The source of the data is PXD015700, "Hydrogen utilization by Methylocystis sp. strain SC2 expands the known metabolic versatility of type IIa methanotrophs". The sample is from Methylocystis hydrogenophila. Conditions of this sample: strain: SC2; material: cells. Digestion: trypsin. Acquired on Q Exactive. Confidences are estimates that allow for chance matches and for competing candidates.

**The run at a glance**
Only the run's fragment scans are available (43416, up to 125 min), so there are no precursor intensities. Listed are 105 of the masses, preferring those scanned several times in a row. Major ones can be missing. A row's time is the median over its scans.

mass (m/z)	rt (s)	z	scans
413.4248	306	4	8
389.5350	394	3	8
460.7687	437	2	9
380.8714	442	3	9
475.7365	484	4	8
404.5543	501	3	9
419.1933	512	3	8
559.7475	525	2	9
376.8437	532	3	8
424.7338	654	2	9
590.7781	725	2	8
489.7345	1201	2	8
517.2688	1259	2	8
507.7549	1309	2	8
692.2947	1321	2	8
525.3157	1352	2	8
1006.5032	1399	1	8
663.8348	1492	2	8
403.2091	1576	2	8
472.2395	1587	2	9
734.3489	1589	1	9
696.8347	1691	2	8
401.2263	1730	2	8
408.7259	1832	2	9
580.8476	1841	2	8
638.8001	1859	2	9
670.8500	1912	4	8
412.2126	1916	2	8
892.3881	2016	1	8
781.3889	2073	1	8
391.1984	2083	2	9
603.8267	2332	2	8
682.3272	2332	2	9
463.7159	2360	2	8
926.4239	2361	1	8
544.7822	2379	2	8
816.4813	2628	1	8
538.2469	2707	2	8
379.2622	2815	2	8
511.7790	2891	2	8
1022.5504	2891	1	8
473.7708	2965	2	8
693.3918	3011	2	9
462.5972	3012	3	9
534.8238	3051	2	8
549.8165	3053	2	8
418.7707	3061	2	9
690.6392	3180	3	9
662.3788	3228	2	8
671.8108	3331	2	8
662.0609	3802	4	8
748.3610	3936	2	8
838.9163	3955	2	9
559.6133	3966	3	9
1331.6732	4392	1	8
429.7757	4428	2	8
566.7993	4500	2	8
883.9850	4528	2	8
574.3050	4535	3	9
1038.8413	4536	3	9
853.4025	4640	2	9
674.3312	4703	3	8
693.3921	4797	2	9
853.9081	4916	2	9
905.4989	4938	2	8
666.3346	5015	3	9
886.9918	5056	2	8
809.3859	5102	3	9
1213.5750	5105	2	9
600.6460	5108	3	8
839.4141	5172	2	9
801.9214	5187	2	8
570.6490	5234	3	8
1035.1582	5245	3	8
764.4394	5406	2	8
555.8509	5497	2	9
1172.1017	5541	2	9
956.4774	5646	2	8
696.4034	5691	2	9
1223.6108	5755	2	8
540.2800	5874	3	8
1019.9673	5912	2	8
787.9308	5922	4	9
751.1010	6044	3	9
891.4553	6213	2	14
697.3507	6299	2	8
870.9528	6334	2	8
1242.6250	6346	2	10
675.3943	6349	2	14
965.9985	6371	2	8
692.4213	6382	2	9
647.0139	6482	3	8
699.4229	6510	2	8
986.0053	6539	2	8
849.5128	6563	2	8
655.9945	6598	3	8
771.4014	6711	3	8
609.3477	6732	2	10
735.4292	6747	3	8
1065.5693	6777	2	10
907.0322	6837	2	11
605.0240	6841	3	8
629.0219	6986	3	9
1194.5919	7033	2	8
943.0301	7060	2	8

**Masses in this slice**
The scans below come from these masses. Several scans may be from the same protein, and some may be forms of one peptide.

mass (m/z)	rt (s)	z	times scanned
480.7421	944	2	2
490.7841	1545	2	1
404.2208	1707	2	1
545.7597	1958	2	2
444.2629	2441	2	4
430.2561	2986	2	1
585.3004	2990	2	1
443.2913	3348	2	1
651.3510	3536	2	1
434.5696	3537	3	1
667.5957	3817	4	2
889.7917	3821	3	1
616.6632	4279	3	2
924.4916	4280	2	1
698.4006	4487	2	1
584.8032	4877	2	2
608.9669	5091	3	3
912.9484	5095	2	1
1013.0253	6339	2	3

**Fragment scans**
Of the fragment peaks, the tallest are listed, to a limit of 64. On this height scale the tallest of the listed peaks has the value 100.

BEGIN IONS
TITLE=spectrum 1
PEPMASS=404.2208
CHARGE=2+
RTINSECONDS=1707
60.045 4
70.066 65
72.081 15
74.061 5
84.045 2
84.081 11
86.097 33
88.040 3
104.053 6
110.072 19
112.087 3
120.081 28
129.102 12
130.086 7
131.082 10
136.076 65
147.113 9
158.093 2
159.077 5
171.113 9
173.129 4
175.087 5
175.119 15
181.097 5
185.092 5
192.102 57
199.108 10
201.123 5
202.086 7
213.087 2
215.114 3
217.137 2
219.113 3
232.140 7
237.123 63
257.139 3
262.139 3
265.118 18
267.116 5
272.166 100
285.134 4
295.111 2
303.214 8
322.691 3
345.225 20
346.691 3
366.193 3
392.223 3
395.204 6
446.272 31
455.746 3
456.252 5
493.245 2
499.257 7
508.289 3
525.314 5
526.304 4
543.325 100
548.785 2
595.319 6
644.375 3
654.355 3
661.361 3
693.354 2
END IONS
Peak assignments: 175.119 = y1 +R | 232.140 = y2 +G | 345.225 = y3 +I | 446.272 = y4 +T | 543.325 = y5 +P | 272.166 = y5++ | 644.375 = y6 +T | 322.691 = y6++ | 265.118 = b2 +YT | 158.093 = y1-NH3 | 215.114 = y2-NH3 | 525.314 = y5-H2O | 526.304 = y5-NH3 | 237.123 = a2 | 171.113 = internal IG | 181.097 = internal TP-H2O | 199.108 = internal TP | 70.066 = immonium P | 74.061 = immonium T | 86.097 = immonium L/I | 112.087 = immonium R-NH3 | 136.076 = immonium Y
Peptide candidates:
1) YTPTIGR, almost certain

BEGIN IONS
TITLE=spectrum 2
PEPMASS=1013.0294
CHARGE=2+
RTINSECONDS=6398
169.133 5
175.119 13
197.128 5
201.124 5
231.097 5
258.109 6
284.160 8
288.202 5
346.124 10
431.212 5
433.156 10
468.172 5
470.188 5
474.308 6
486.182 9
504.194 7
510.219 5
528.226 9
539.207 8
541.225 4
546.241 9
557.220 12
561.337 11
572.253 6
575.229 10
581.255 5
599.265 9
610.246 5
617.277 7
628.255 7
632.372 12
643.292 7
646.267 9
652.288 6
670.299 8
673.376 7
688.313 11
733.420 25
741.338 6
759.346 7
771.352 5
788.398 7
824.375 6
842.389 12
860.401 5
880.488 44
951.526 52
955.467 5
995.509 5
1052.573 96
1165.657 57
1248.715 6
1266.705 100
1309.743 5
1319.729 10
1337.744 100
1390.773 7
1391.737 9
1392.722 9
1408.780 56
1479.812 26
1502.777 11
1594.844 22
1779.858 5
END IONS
Peak assignments: 175.119 = y1 +R | 288.202 = y2 +L | 474.308 = y4 +SV | 561.337 = y5 +S | 632.372 = y6 +A | 733.420 = y7 +T | 880.488 = y8 +F | 951.526 = y9 +A | 1052.573 = y10 +T | 1165.657 = y11 +L | 1266.705 = y12 +T | 1337.744 = y13 +A | 1408.780 = y14 +A | 1479.812 = y15 +A | 1594.844 = y16 +D | 201.124 = b2 +LS | 431.212 = b4 +TE | 546.241 = b5 +D | 617.277 = b6 +A | 688.313 = b7 +A | 759.346 = b8 +A | 860.401 = b9 +T | 1319.729 = y13-H2O | 1390.773 = y14-H2O | 284.160 = b3-H2O | 528.226 = b5-H2O | 599.265 = b6-H2O | 670.299 = b7-H2O | 741.338 = b8-H2O | 842.389 = b9-H2O | 955.467 = b10-H2O | 231.097 = internal TE | 258.109 = internal DAA | 346.124 = internal TED | 433.156 = internal STED
Peptide candidates:
1) LSTEDAAATLTAFTASSVLR, almost certain

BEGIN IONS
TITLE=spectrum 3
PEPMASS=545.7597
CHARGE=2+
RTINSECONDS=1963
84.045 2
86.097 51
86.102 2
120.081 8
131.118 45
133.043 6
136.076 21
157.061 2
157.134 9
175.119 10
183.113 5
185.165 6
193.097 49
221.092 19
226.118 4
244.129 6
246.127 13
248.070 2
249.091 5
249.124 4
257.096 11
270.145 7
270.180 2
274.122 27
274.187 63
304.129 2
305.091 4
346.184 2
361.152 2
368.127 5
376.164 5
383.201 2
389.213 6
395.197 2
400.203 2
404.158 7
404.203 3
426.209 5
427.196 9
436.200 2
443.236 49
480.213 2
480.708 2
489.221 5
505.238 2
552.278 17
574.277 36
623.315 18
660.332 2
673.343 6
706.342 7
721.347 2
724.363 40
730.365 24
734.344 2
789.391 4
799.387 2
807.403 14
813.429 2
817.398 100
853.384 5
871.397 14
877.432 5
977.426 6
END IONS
Peak assignments: 175.119 = y1 +R | 346.184 = y4 +GGG | 443.236 = y5 +P | 574.277 = y6 +M | 673.343 = y7 +V | 730.365 = y8 +G | 817.398 = y9 +S | 977.426 = y10 +C(cam) | 489.221 = y10++ | 274.122 = b2 +LC(cam) | 361.152 = b3 +S | 426.209 = y5-NH3 | 799.387 = y9-H2O | 480.213 = y10-H2O++ | 480.708 = y10-NH3++ | 246.127 = a2 | 226.118 = internal SGV-H2O | 244.129 = internal SGV | 248.070 = internal C(cam)S | 305.091 = internal C(cam)SG | 404.158 = internal C(cam)SGV | 86.097 = immonium L/I | 133.043 = immonium C(cam)
Peptide candidates:
1) LC(cam)SGVMPGGGR, almost certain
Likely co-fragmented peptide: GYM(ox)TAYDVR (2+, m/z 546.24): 221.092 = b2 | 274.187 = y2 | 368.127 = b3 | 389.213 = y3 | 552.278 = y4 | 623.315 = y5 | 724.363 = y6 | 871.397 = y7

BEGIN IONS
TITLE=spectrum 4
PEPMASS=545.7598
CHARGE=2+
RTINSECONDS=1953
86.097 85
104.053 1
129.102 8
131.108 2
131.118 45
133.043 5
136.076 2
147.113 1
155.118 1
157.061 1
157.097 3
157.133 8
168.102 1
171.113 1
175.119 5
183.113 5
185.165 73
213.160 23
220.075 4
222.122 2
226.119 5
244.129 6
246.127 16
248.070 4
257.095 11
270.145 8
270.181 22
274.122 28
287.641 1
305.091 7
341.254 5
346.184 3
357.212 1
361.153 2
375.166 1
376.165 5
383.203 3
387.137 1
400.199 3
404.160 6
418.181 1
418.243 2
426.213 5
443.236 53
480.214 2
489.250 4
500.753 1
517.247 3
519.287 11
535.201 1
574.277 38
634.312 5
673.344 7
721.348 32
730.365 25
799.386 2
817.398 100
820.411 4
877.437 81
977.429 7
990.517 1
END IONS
The same precursor as scan 3 and at about the same time. Recurring here: scan 3's y1, y4, y5, y6, y7, y8, y9 and y10.
Peak assignments: 175.119 = y1 +R | 346.184 = y4 +GGG | 443.236 = y5 +P | 222.122 = y5++ | 574.277 = y6 +M | 287.641 = y6++ | 673.344 = y7 +V | 730.365 = y8 +G | 817.398 = y9 +S | 977.429 = y10 +C(cam) | 274.122 = b2 +LC(cam) | 361.153 = b3 +S | 517.247 = b5 +GV | 426.213 = y5-NH3 | 799.386 = y9-H2O | 400.199 = y9-H2O++ | 480.214 = y10-H2O++ | 246.127 = a2 | 489.250 = a5 | 129.102 = internal GV-CO | 157.097 = internal GV | 220.075 = internal C(cam)S-CO | 226.119 = internal SGV-H2O | 244.129 = internal SGV | 248.070 = internal C(cam)S | 305.091 = internal C(cam)SG | 404.160 = internal C(cam)SGV | 86.097 = immonium L/I | 104.053 = immonium M | 133.043 = immonium C(cam)
Peptide candidates:
1) LC(cam)SGVMPGGGR, almost certain
Likely co-fragmented peptide: VIGVSDTAATR (2+, m/z 545.30): 213.160 = b2 | 270.181 = b3 | 418.243 = y4 | 519.287 = y5 | 634.312 = y6 | 721.348 = y7 | 820.411 = y8 | 877.437 = y9 | 990.517 = y10

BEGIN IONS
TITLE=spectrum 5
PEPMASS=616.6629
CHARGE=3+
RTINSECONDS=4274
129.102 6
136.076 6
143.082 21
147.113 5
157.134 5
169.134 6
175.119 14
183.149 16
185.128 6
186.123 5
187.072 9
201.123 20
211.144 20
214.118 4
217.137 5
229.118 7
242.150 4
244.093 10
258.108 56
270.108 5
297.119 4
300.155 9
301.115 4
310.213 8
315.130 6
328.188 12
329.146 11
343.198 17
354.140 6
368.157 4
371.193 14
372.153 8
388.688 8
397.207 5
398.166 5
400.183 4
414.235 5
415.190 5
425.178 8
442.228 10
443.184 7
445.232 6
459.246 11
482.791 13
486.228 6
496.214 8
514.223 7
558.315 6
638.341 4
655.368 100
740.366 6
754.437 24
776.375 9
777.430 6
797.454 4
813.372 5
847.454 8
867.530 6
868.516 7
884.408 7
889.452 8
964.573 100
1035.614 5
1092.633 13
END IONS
Peak assignments: 175.119 = y1 +R | 459.246 = y3 +FH | 558.315 = y4 +V | 655.368 = y5 +P | 328.188 = y5++ | 754.437 = y6 +V | 964.573 = y8 +PI | 482.791 = y8++ | 1035.614 = y9 +A | 1092.633 = y10 +G | 143.082 = b2 +AA | 258.108 = b3 +D | 371.193 = b4 +I | 442.228 = b5 +A | 813.372 = b10 | 884.408 = b11 +A | 638.341 = y5-NH3 | 343.198 = a4 | 414.235 = a5 | 157.134 = internal IA-CO | 183.149 = internal PI-CO | 185.128 = internal IA | 187.072 = internal AD | 201.123 = internal DI-CO | 211.144 = internal PI | 229.118 = internal DI | 244.093 = internal GGE | 300.155 = internal ADI | 301.115 = internal GGEG | 310.213 = internal PIV | 315.130 = internal AGGE
Peptide candidates:
1) AADIAAGGEGAPIVPVFHR, almost certain

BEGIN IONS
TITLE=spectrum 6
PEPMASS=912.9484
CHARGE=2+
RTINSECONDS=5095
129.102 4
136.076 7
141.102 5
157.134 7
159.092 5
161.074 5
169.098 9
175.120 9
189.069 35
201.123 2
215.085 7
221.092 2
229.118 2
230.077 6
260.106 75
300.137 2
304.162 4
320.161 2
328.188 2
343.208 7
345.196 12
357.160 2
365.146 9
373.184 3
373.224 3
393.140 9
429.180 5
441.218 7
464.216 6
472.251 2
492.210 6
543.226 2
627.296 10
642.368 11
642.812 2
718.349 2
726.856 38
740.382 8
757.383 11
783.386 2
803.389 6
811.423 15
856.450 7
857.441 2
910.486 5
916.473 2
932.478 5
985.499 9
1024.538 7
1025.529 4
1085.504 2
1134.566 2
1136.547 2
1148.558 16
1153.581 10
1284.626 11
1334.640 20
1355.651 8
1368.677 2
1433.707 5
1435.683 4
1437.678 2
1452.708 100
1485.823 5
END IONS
Peak assignments: 175.120 = y1 +R | 304.162 = y2 +E | 441.218 = y3 +H | 627.296 = y4 +W | 740.382 = y5 +L | 811.423 = y6 +A | 910.486 = y7 +V | 1024.538 = y8 +N | 1153.581 = y9 +E | 1284.626 = y10 +M | 642.812 = y10++ | 1355.651 = y11 +A | 1452.708 = y12 +P | 726.856 = y12++ | 783.386 = y13++ +I | 189.069 = b2 +GM | 260.106 = b3 +A | 373.184 = b4 +I | 1085.504 = b11 | 1136.547 = y9-NH3 | 1435.683 = y12-NH3 | 718.349 = y12-NH3++ | 161.074 = a2 | 345.196 = a4 | 141.102 = internal PA-CO | 169.098 = internal PA | 300.137 = internal PAM | 429.180 = internal PAME | 543.226 = internal PAMEN | 159.092 = immonium W
Peptide candidates:
1) GMAIPAMENVALWHER, almost certain

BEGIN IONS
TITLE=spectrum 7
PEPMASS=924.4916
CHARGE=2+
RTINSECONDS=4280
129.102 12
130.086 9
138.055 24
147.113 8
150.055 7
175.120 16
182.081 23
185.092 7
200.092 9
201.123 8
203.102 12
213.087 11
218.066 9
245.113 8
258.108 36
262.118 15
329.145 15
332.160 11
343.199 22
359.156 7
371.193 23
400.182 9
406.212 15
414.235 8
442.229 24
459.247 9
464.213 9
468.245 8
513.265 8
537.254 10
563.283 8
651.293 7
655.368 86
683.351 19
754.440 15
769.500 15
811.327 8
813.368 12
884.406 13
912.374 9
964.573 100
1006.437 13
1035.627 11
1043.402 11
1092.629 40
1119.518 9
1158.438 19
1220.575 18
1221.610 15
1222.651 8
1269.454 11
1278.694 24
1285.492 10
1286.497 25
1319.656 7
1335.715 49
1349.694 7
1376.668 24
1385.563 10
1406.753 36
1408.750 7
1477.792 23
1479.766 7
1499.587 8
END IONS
The same neutral mass as scan 5, at another charge and at about the same time. Shared peaks include scan 5's b10, b11, y1, y3, y5, y6, y8 and y10.
Peak assignments: 175.120 = y1 +R | 459.247 = y3 +FH | 655.368 = y5 +PV | 754.440 = y6 +V | 964.573 = y8 +PI | 1092.629 = y10 +GA | 1278.694 = y12 +GE | 1335.715 = y13 +G | 1406.753 = y14 +A | 1477.792 = y15 +A | 258.108 = b3 +AAD | 371.193 = b4 +I | 442.229 = b5 +A | 513.265 = b6 +A | 813.368 = b10 | 884.406 = b11 +A | 343.199 = a4 | 414.235 = a5
Peptide candidates:
1) AADIAAGGEGAPIVPVFHR, almost certain

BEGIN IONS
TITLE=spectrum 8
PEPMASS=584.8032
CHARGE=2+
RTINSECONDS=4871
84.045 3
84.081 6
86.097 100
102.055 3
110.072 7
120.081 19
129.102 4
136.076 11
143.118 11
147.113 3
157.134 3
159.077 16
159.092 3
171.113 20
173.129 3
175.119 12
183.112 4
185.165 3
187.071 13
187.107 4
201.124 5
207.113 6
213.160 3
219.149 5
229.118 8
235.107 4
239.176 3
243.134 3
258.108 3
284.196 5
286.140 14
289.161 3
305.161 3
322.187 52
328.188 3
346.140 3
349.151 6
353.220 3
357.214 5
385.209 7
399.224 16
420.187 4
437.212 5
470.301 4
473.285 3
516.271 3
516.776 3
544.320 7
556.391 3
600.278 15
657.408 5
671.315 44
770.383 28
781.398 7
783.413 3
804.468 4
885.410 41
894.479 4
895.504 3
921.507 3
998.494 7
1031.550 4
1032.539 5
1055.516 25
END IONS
Peak assignments: 175.119 = y1 +R | 322.187 = y2 +F | 437.212 = y3 +D | 600.278 = y4 +Y | 671.315 = y5 +A | 770.383 = y6 +V | 885.410 = y7 +D | 998.494 = y8 +L | 1055.516 = y9 +G | 171.113 = b2 +LG | 284.196 = b3 +L | 399.224 = b4 +D | 305.161 = y2-NH3 | 420.187 = y3-NH3 | 143.118 = a2 | 201.124 = internal LD-CO | 207.113 = internal AY-CO | 229.118 = internal LD | 235.107 = internal AY | 286.140 = internal GLD | 328.188 = internal LDV | 385.209 = internal GLDV | 86.097 = immonium L/I | 120.081 = immonium F | 136.076 = immonium Y
Peptide candidates:
1) LGLDVAYDFR, almost certain

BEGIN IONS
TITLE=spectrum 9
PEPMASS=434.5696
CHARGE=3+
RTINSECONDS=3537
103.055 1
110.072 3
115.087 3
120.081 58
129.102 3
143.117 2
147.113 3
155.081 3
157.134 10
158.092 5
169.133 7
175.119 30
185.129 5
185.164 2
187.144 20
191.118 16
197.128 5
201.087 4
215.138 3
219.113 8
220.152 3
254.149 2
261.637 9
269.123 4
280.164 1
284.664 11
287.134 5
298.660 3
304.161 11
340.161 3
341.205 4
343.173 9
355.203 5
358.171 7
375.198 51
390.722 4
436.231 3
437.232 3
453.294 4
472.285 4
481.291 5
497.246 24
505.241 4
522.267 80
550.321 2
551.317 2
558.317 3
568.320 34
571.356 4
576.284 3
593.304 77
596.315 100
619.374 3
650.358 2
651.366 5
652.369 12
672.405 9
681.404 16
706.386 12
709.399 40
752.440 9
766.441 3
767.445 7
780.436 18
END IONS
Peak assignments: 175.119 = y1 +R | 304.161 = y2 +E | 375.198 = y3 +A | 522.267 = y4 +F | 261.637 = y4++ | 593.304 = y5 +A | 706.386 = y6 +L | 558.317 = y10++ | 343.173 = b3 +DAR | 497.246 = b5 +PG | 596.315 = b6 +V | 298.660 = b6++ | 709.399 = b7 +L | 355.203 = b7++ | 780.436 = b8 +A | 390.722 = b8++ | 158.092 = y1-NH3 | 287.134 = y2-NH3 | 358.171 = y3-NH3 | 505.241 = y4-NH3 | 568.320 = a6 | 681.404 = a7 | 752.440 = a8 | 155.081 = internal PG | 157.134 = internal LA-CO | 185.129 = internal LA | 191.118 = internal AF-CO | 201.087 = internal AE | 219.113 = internal AF | 254.149 = internal PGV | 120.081 = immonium F
Peptide candidates:
1) DARPGVLAFAER, almost certain

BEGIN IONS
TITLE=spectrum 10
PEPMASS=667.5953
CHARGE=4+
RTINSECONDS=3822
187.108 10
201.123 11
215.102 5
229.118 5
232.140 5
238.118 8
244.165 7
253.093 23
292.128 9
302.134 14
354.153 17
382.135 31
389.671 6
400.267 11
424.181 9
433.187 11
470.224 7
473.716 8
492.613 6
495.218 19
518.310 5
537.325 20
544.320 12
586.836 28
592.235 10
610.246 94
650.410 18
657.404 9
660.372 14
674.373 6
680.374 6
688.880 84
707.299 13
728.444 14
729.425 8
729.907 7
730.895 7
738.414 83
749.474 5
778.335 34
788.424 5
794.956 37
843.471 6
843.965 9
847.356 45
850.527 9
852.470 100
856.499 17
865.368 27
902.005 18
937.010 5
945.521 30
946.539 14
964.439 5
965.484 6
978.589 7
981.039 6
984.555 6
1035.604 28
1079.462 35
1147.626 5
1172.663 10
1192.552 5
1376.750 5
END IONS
Peak assignments: 244.165 = y2 +PK | 400.267 = y3 +R | 537.325 = y4 +H | 650.410 = y5 +L | 749.474 = y6 +V | 850.527 = y7 +T | 978.589 = y8 +Q | 1035.604 = y9 +G | 518.310 = y9++ | 1172.663 = y10 +H | 586.836 = y10++ | 660.372 = y11++ +F | 1376.750 = y12 +G | 688.880 = y12++ | 738.414 = y13++ +V | 492.613 = y13+++ | 794.956 = y14++ +I | 852.470 = y15++ +N(deam) | 902.005 = y16++ +V | 945.521 = y17++ +S | 981.039 = y18++ +A | 253.093 = b2 +DH | 382.135 = b3 +E | 495.218 = b4 +I | 610.246 = b5 +D | 707.299 = b6 +P | 354.153 = b6++ | 778.335 = b7 +A | 389.671 = b7++ | 865.368 = b8 +S | 433.187 = b8++ | 964.439 = b9 +V | 1079.462 = b10 +N(deam) | 1192.552 = b11 +I | 680.374 = y12-NH3++ | 729.907 = y13-NH3++ | 843.471 = y15-H2O++ | 843.965 = y15-NH3++ | 937.010 = y17-NH3++ | 592.235 = b5-H2O | 847.356 = b8-H2O | 424.181 = b8-H2O++ | 473.716 = b9-H2O++ | 187.108 = internal SV | 201.123 = internal TV | 215.102 = internal VN(deam) | 229.118 = internal ID | 302.134 = internal SVN(deam) | 470.224 = internal PASVN(deam)
Peptide candidates:
1) DHEIDPASVN(deam)IVGFHGQTVLHRPK, almost certain

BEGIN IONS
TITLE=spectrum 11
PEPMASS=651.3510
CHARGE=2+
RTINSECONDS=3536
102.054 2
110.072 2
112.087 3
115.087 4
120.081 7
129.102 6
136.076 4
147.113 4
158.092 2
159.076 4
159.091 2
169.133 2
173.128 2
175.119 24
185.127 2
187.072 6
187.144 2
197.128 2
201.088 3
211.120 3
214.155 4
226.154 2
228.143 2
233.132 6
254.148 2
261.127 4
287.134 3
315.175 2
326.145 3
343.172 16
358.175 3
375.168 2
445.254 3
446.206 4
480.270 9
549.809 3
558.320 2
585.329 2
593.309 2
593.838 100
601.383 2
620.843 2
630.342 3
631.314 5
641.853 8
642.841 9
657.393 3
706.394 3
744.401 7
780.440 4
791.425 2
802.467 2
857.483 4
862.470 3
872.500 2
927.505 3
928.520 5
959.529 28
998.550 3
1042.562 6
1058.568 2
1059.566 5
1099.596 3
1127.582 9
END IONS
The same neutral mass as scan 9, at another charge and at about the same time. Recurring here: that scan's b3, b8, y1, y5, y6 and y10++.
Peak assignments: 175.119 = y1 +R | 593.309 = y5 | 706.394 = y6 +L | 862.470 = y8 +GV | 959.529 = y9 +P | 480.270 = y9++ | 558.320 = y10++ +R | 593.838 = y11++ +A | 187.072 = b2 +DA | 343.172 = b3 +R | 780.440 = b8 | 927.505 = b9 +F | 998.550 = b10 +A | 1127.582 = b11 +E | 158.092 = y1-NH3 | 287.134 = y2-NH3 | 358.175 = y3-NH3 | 549.809 = y10-NH3++ | 585.329 = y11-NH3++ | 326.145 = b3-NH3 | 159.076 = a2 | 315.175 = a3 | 1099.596 = a11 | 642.841 = parent-NH3++ | 185.127 = internal LA | 201.088 = internal AE | 228.143 = internal AR | 254.148 = internal PGV | 102.054 = immonium E | 112.087 = immonium R-NH3 | 120.081 = immonium F
Peptide candidates:
1) DARPGVLAFAER, almost certain
Likely co-fragmented peptide: M(ox)LNALIADAQAR (2+, m/z 651.84): 261.127 = b2 | 375.168 = b3 | 445.254 = y4 | 446.206 = b4 | 631.314 = y6 | 744.401 = y7 | 857.483 = y8 | 928.520 = y9 | 1042.562 = y10

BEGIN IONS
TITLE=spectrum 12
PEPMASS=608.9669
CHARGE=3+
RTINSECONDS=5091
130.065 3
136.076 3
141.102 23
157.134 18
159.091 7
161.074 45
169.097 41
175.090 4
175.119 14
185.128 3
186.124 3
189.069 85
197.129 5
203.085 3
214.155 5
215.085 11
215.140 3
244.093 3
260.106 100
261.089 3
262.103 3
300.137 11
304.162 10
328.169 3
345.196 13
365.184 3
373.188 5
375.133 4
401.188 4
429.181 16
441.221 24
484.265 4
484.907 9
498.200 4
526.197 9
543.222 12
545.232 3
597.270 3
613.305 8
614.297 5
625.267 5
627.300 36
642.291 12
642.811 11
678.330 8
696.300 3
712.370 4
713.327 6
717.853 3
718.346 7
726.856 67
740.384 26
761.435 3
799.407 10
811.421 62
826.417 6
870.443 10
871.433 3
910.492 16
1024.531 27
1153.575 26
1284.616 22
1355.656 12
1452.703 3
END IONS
Same neutral mass as scan 6, at another charge and at about the same time. Shared peaks include scan 6's y7, y8, y9, y10, y10++, y11, y12 and y12++.
Peak assignments: 175.119 = y1 +R | 304.162 = y2 +E | 441.221 = y3 +H | 627.300 = y4 +W | 740.384 = y5 +L | 811.421 = y6 +A | 910.492 = y7 +V | 1024.531 = y8 +N | 1153.575 = y9 +E | 1284.616 = y10 +M | 642.811 = y10++ | 1355.656 = y11 +A | 678.330 = y11++ | 1452.703 = y12 +P | 726.856 = y12++ | 189.069 = b2 +GM | 260.106 = b3 +A | 373.188 = b4 +I | 717.853 = y12-H2O++ | 718.346 = y12-NH3++ | 161.074 = a2 | 345.196 = a4 | 141.102 = internal PA-CO | 157.134 = internal AI-CO | 169.097 = internal PA | 175.090 = internal MA-CO | 185.128 = internal AI | 203.085 = internal MA | 244.093 = internal EN | 261.089 = internal ME | 300.137 = internal PAM | 375.133 = internal MEN | 429.181 = internal PAME | 543.222 = internal PAMEN | 642.291 = internal PAMENV | 159.091 = immonium W
Peptide candidates:
1) GMAIPAMENVALWHER, almost certain

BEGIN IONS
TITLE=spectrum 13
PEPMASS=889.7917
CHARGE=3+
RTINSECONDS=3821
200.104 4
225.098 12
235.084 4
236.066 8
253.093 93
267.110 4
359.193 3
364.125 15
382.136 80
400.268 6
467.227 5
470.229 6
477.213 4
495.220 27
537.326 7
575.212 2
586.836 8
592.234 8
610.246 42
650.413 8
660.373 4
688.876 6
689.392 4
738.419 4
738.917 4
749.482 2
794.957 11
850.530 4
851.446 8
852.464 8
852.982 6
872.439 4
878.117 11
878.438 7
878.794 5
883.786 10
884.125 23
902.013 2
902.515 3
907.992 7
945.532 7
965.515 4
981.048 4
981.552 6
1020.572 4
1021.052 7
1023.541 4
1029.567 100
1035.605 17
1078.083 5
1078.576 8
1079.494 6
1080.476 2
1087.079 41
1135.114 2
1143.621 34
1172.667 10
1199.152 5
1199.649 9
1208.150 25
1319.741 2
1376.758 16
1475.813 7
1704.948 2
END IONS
The same neutral mass as scan 10, at another charge and at about the same time. Shared peaks include that scan's y12, y12++, y13++, y14++, y15++, y16++, y17++ and y18++.
Peak assignments: 400.268 = y3 +RPK | 537.326 = y4 +H | 650.413 = y5 +L | 749.482 = y6 +V | 850.530 = y7 +T | 1035.605 = y9 +GQ | 1172.667 = y10 +H | 586.836 = y10++ | 1319.741 = y11 +F | 660.373 = y11++ | 1376.758 = y12 +G | 688.876 = y12++ | 1475.813 = y13 +V | 738.419 = y13++ | 794.957 = y14++ +I | 852.464 = y15++ +N(deam) | 902.013 = y16++ +V | 945.532 = y17++ +S | 981.048 = y18++ +A | 1029.567 = y19++ +P | 1087.079 = y20++ +D | 1143.621 = y21++ +I | 1208.150 = y22++ +E | 851.446 = y23+++ +H | 253.093 = b2 +DH | 382.136 = b3 +E | 495.220 = b4 +I | 610.246 = b5 +D | 1020.572 = y19-H2O++ | 1021.052 = y19-NH3++ | 1078.083 = y20-H2O++ | 1078.576 = y20-NH3++ | 1135.114 = y21-NH3++ | 1199.152 = y22-H2O++ | 1199.649 = y22-NH3++ | 235.084 = b2-H2O | 364.125 = b3-H2O | 477.213 = b4-H2O | 592.234 = b5-H2O | 225.098 = a2 | 467.227 = a4 | 883.786 = parent-H2O+++ | 884.125 = parent-NH3+++ | 267.110 = internal HE | 470.229 = internal PASVN(deam) | 738.917 = y13++ iso1 | 902.515 = y16++ iso1 | 981.552 = y18++ iso1
Peptide candidates:
1) DHEIDPASVN(deam)IVGFHGQTVLHRPK, almost certain

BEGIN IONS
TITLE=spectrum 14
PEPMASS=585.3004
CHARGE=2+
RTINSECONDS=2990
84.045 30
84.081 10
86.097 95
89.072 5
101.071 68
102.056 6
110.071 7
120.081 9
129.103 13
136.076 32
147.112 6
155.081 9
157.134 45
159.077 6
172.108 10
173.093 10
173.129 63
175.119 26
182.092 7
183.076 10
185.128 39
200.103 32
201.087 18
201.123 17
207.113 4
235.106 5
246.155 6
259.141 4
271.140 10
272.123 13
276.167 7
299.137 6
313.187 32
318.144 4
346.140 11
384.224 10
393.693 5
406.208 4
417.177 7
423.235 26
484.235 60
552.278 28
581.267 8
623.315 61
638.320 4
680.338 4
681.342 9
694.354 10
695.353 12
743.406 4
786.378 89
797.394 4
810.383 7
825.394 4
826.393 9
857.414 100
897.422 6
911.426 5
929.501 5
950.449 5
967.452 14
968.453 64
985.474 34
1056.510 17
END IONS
Peak assignments: 175.119 = y1 +R | 276.167 = y2 +T | 423.235 = y3 +F | 552.278 = y4 +E | 623.315 = y5 +A | 786.378 = y6 +Y | 393.693 = y6++ | 857.414 = y7 +A | 985.474 = y8 +Q | 1056.510 = y9 +A | 185.128 = b2 +LA | 313.187 = b3 +Q | 384.224 = b4 +A | 259.141 = y2-NH3 | 406.208 = y3-NH3 | 968.453 = y8-NH3 | 484.235 = y8-H2O++ | 157.134 = a2 | 172.108 = internal AQ-CO | 173.093 = internal AE-CO | 183.076 = internal AE-H2O | 200.103 = internal AQ | 201.087 = internal AE | 207.113 = internal AY-CO | 235.106 = internal AY | 271.140 = internal AQA | 84.045 = immonium E-H2O | 86.097 = immonium L/I | 101.071 = immonium Q | 102.056 = immonium E | 120.081 = immonium F | 136.076 = immonium Y
Peptide candidates:
1) LAQAYAEFTR, almost certain

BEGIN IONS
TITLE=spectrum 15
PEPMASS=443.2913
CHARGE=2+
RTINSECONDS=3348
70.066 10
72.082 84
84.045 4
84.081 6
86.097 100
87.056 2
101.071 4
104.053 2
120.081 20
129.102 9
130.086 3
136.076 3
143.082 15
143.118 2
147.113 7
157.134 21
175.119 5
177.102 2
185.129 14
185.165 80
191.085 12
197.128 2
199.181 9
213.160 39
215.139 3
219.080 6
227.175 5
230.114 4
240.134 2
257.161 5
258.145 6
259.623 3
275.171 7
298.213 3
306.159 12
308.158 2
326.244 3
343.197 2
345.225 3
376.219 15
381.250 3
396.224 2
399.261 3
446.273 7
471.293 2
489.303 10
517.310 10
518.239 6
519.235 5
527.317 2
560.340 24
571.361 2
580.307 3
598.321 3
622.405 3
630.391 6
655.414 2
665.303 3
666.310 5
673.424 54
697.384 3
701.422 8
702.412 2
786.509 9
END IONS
Peak assignments: 147.113 = y1 +K | 275.171 = y2 +Q | 376.219 = y3 +T | 489.303 = y4 +L | 560.340 = y5 +A | 673.424 = y6 +L | 786.509 = y7 +L | 213.160 = b2 +VL | 326.244 = b3 +L | 129.102 = y1-H2O | 130.086 = y1-NH3 | 257.161 = y2-H2O | 258.145 = y2-NH3 | 471.293 = y4-H2O | 655.414 = y6-H2O | 185.165 = a2 | 157.134 = internal LA-CO | 185.129 = internal LA | 197.128 = internal LT-H2O | 199.181 = internal LL-CO | 215.139 = internal LT | 227.175 = internal LL | 230.114 = internal TQ | 298.213 = internal LLA | 343.197 = internal LTQ | 399.261 = internal LALT | 72.082 = immonium V | 84.045 = immonium Q-NH3 | 84.081 = immonium K-NH3 | 86.097 = immonium L/I | 101.071 = immonium Q
Peptide candidates:
1) VLLALTQK, almost certain

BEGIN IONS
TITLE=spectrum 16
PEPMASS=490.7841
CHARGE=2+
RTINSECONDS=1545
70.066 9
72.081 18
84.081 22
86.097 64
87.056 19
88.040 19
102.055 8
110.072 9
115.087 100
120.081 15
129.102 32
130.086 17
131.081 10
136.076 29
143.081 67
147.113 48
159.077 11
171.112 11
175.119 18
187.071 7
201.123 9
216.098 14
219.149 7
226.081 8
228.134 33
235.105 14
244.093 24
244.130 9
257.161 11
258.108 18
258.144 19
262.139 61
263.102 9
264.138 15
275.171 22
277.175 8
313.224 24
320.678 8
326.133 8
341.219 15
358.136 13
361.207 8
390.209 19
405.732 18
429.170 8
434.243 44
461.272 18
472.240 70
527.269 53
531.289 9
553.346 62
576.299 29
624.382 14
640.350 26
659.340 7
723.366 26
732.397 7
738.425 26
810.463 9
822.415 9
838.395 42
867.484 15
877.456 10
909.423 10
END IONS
Peak assignments: 175.119 = y1 +R | 390.209 = y3 +SQ | 527.269 = y4 +H | 264.138 = y4++ | 640.350 = y5 +I | 320.678 = y5++ | 810.463 = y7 +GL | 405.732 = y7++ | 867.484 = y8 +G | 434.243 = y8++ | 171.112 = b2 +LG | 228.134 = b3 +G | 341.219 = b4 +L | 313.224 = a4 | 86.097 = immonium L/I | 110.072 = immonium H
Peptide candidates:
1) LGGLIHSQR, almost certain

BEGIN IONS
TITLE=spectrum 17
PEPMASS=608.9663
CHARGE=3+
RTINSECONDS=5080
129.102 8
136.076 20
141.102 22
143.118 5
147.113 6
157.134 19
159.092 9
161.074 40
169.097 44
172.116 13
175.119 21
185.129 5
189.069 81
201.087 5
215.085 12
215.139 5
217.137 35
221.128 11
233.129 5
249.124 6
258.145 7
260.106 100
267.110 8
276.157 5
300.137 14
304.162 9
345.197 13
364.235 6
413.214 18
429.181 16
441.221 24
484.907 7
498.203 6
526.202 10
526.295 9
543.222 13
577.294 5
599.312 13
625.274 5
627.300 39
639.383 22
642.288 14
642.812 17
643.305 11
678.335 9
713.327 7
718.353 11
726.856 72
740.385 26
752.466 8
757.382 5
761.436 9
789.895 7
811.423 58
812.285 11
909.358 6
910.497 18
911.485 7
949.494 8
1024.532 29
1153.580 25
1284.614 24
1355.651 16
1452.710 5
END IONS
The same precursor as scan 12 and at about the same time. Recurring here: that scan's y8, y9, y10, y10++, y11, y11++, y12 and y12++.
Peak assignments: 175.119 = y1 +R | 304.162 = y2 +E | 441.221 = y3 +H | 627.300 = y4 +W | 740.385 = y5 +L | 811.423 = y6 +A | 910.497 = y7 +V | 1024.532 = y8 +N | 1153.580 = y9 +E | 577.294 = y9++ | 1284.614 = y10 +M | 642.812 = y10++ | 1355.651 = y11 +A | 678.335 = y11++ | 1452.710 = y12 +P | 726.856 = y12++ | 189.069 = b2 +GM | 260.106 = b3 +A | 161.074 = a2 | 141.102 = internal PA-CO | 157.134 = internal AI-CO | 169.097 = internal PA | 185.129 = internal AI | 267.110 = internal HE | 300.137 = internal PAM | 429.181 = internal PAME | 543.222 = internal PAMEN | 642.288 = internal PAMENV | 159.092 = immonium W
Peptide candidates:
1) GMAIPAMENVALWHER, almost certain

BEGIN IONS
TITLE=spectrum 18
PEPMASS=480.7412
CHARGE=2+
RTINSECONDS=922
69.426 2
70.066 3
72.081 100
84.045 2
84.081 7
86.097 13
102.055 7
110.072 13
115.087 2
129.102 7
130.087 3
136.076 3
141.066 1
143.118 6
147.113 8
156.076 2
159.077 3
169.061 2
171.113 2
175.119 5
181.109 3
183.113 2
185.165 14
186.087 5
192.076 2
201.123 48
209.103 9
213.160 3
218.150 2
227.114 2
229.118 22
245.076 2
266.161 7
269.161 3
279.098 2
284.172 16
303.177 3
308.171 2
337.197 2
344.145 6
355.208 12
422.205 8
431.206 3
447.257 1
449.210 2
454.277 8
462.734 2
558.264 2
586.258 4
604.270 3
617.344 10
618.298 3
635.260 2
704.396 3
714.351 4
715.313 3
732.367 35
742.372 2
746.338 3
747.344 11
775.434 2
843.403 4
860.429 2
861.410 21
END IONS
Peak assignments: 147.113 = y1 +K | 284.172 = y2 +H | 355.208 = y3 +A | 454.277 = y4 +V | 617.344 = y5 +Y | 732.367 = y6 +D | 861.410 = y7 +E | 431.206 = y7++ | 229.118 = b2 +VE | 344.145 = b3 +D | 129.102 = y1-H2O | 130.087 = y1-NH3 | 266.161 = y2-H2O | 337.197 = y3-H2O | 714.351 = y6-H2O | 843.403 = y7-H2O | 422.205 = y7-H2O++ | 201.123 = a2 | 143.118 = internal VA-CO | 171.113 = internal VA | 181.109 = internal AH-CO | 209.103 = internal AH | 245.076 = internal ED | 279.098 = internal DY | 308.171 = internal VAH | 72.081 = immonium V | 84.045 = immonium E-H2O | 84.081 = immonium K-NH3 | 102.055 = immonium E | 110.072 = immonium H | 136.076 = immonium Y
Peptide candidates:
1) VEDYVAHK, almost certain

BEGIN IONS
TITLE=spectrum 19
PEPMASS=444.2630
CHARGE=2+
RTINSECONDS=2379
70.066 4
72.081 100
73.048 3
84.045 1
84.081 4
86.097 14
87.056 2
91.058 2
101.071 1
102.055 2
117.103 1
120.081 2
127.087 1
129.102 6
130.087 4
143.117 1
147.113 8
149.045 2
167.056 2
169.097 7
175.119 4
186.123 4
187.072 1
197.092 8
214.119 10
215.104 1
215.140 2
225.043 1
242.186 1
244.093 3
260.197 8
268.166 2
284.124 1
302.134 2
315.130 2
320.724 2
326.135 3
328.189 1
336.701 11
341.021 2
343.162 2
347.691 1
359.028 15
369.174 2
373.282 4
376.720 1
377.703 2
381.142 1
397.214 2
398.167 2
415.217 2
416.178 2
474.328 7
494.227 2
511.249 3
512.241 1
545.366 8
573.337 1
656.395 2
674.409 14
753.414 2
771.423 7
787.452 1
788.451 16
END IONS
Peak assignments: 147.113 = y1 +K | 260.197 = y2 +L | 373.282 = y3 +L | 474.328 = y4 +T | 545.366 = y5 +A | 674.409 = y6 +E | 788.451 = y7 +N | 214.119 = b2 +VN | 343.162 = b3 +E | 129.102 = y1-H2O | 130.087 = y1-NH3 | 242.186 = y2-H2O | 656.395 = y6-H2O | 771.423 = y7-NH3 | 197.092 = b2-NH3 | 326.135 = b3-NH3 | 186.123 = a2 | 215.140 = internal TL | 244.093 = internal NE | 284.124 = internal EAT-H2O | 302.134 = internal EAT | 315.130 = internal NEA | 415.217 = internal EATL | 416.178 = internal NEAT | 72.081 = immonium V | 84.045 = immonium E-H2O | 84.081 = immonium K-NH3 | 86.097 = immonium L/I | 87.056 = immonium N | 102.055 = immonium E
Peptide candidates:
1) VNEATLLK, almost certain

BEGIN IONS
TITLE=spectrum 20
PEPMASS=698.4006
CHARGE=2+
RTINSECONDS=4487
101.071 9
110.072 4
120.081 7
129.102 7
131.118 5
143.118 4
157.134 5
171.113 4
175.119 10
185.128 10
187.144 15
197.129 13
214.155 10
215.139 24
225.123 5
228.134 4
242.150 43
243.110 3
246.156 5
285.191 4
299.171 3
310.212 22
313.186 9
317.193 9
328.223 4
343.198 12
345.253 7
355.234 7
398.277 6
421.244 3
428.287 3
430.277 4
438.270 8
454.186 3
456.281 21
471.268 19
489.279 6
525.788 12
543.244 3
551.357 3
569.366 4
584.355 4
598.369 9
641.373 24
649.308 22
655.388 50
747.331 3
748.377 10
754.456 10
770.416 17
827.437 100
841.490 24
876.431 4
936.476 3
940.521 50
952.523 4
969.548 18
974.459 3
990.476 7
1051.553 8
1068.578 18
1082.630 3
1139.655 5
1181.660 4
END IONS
Peak assignments: 175.119 = y1 +R | 246.156 = y2 +A | 317.193 = y3 +A | 430.277 = y4 +L | 598.369 = y6 +PA | 655.388 = y7 +G | 770.416 = y8 +D | 827.437 = y9 +G | 940.521 = y10 +I | 1068.578 = y11 +Q | 1181.660 = y12 +I | 215.139 = b2 +LT | 328.223 = b3 +I | 456.281 = b4 +Q | 569.366 = b5 +I | 1051.553 = y11-NH3 | 525.788 = y11-H2O++ | 197.129 = b2-H2O | 310.212 = b3-H2O | 438.270 = b4-H2O | 551.357 = b5-H2O | 187.144 = a2 | 428.287 = a4 | 143.118 = internal IG-CO | 157.134 = internal AL-CO | 171.113 = internal IG | 185.128 = internal AL | 214.155 = internal IQ-CO | 242.150 = internal IQ | 299.171 = internal QIG | 343.198 = internal TIQ | 355.234 = internal IQI | 101.071 = immonium Q
Peptide candidates:
1) LTIQIGDGPALAAR, almost certain

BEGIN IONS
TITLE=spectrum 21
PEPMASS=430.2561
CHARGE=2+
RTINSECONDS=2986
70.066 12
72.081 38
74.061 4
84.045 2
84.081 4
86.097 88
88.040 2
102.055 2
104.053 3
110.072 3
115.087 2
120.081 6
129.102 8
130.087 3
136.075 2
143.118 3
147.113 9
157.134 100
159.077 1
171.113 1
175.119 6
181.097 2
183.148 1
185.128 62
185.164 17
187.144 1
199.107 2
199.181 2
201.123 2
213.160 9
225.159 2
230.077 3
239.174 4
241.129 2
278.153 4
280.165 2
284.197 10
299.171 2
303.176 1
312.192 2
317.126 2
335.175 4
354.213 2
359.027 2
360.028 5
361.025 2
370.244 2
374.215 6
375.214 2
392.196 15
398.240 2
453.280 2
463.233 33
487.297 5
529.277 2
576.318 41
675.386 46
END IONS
Peak assignments: 147.113 = y1 +K | 278.153 = y2 +M | 335.175 = y3 +G | 392.196 = y4 +G | 463.233 = y5 +A | 576.318 = y6 +L | 675.386 = y7 +V | 185.128 = b2 +AL | 284.197 = b3 +V | 129.102 = y1-H2O | 130.087 = y1-NH3 | 157.134 = a2 | 185.164 = internal LV-CO | 213.160 = internal LV | 299.171 = internal LAGG | 317.126 = internal AGGM | 72.081 = immonium V | 84.081 = immonium K-NH3 | 86.097 = immonium L/I | 104.053 = immonium M
Peptide candidates:
1) ALVLAGGMK, almost certain

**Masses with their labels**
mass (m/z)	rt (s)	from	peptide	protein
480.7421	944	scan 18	VEDYVAHK	Adenylosuccinate lyase (A0A3G8M784)
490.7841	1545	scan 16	LGGLIHSQR	Adenylosuccinate lyase (A0A3G8M784)
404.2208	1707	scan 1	YTPTIGR	Adenylosuccinate lyase (A0A3G8M784)
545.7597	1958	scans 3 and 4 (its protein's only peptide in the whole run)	LC(cam)SGVMPGGGR	3',5'-cyclic-nucleotide phosphodiesterase (A0A3G8M5N7) (rests on one peptide)
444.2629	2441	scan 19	VNEATLLK	anmK
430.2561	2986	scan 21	ALVLAGGMK	anmK
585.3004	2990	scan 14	LAQAYAEFTR	a variant or close relative of Adenylosuccinate lyase (A0A3G8M784)
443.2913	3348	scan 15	VLLALTQK	Adenylosuccinate lyase (A0A3G8M784)
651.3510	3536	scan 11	DARPGVLAFAER	anmK
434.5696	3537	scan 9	DARPGVLAFAER	anmK
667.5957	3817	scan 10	DHEIDPASVN(deam)IVGFHGQTVLHRPK	anmK
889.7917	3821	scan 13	DHEIDPASVN(deam)IVGFHGQTVLHRPK	anmK
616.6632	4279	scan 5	AADIAAGGEGAPIVPVFHR	anmK
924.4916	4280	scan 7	AADIAAGGEGAPIVPVFHR	anmK
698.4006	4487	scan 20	LTIQIGDGPALAAR	anmK
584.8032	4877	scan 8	LGLDVAYDFR	anmK
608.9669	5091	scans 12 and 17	GMAIPAMENVALWHER	Adenylosuccinate lyase (A0A3G8M784)
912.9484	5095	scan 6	GMAIPAMENVALWHER	Adenylosuccinate lyase (A0A3G8M784)
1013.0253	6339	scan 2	LSTEDAAATLTAFTASSVLR	anmK

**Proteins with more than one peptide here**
- Scans 1, 6, 12, 14, 15, 16, 17 and 18: 6 peptides of Adenylosuccinate lyase (EHO51_10075, A0A3G8M784, Methylocystis rosea) or of its close relatives.
- Scans 2, 5, 7, 8, 9, 10, 11, 13, 19, 20 and 21: 8 peptides of Anhydro-N-acetylmuramic acid kinase (anmK, A0A3G8M3B6, Methylocystis rosea). These scans cover residues 63-74, 90-113, 116-167, 226-233 and 261-280 of its 369 residues.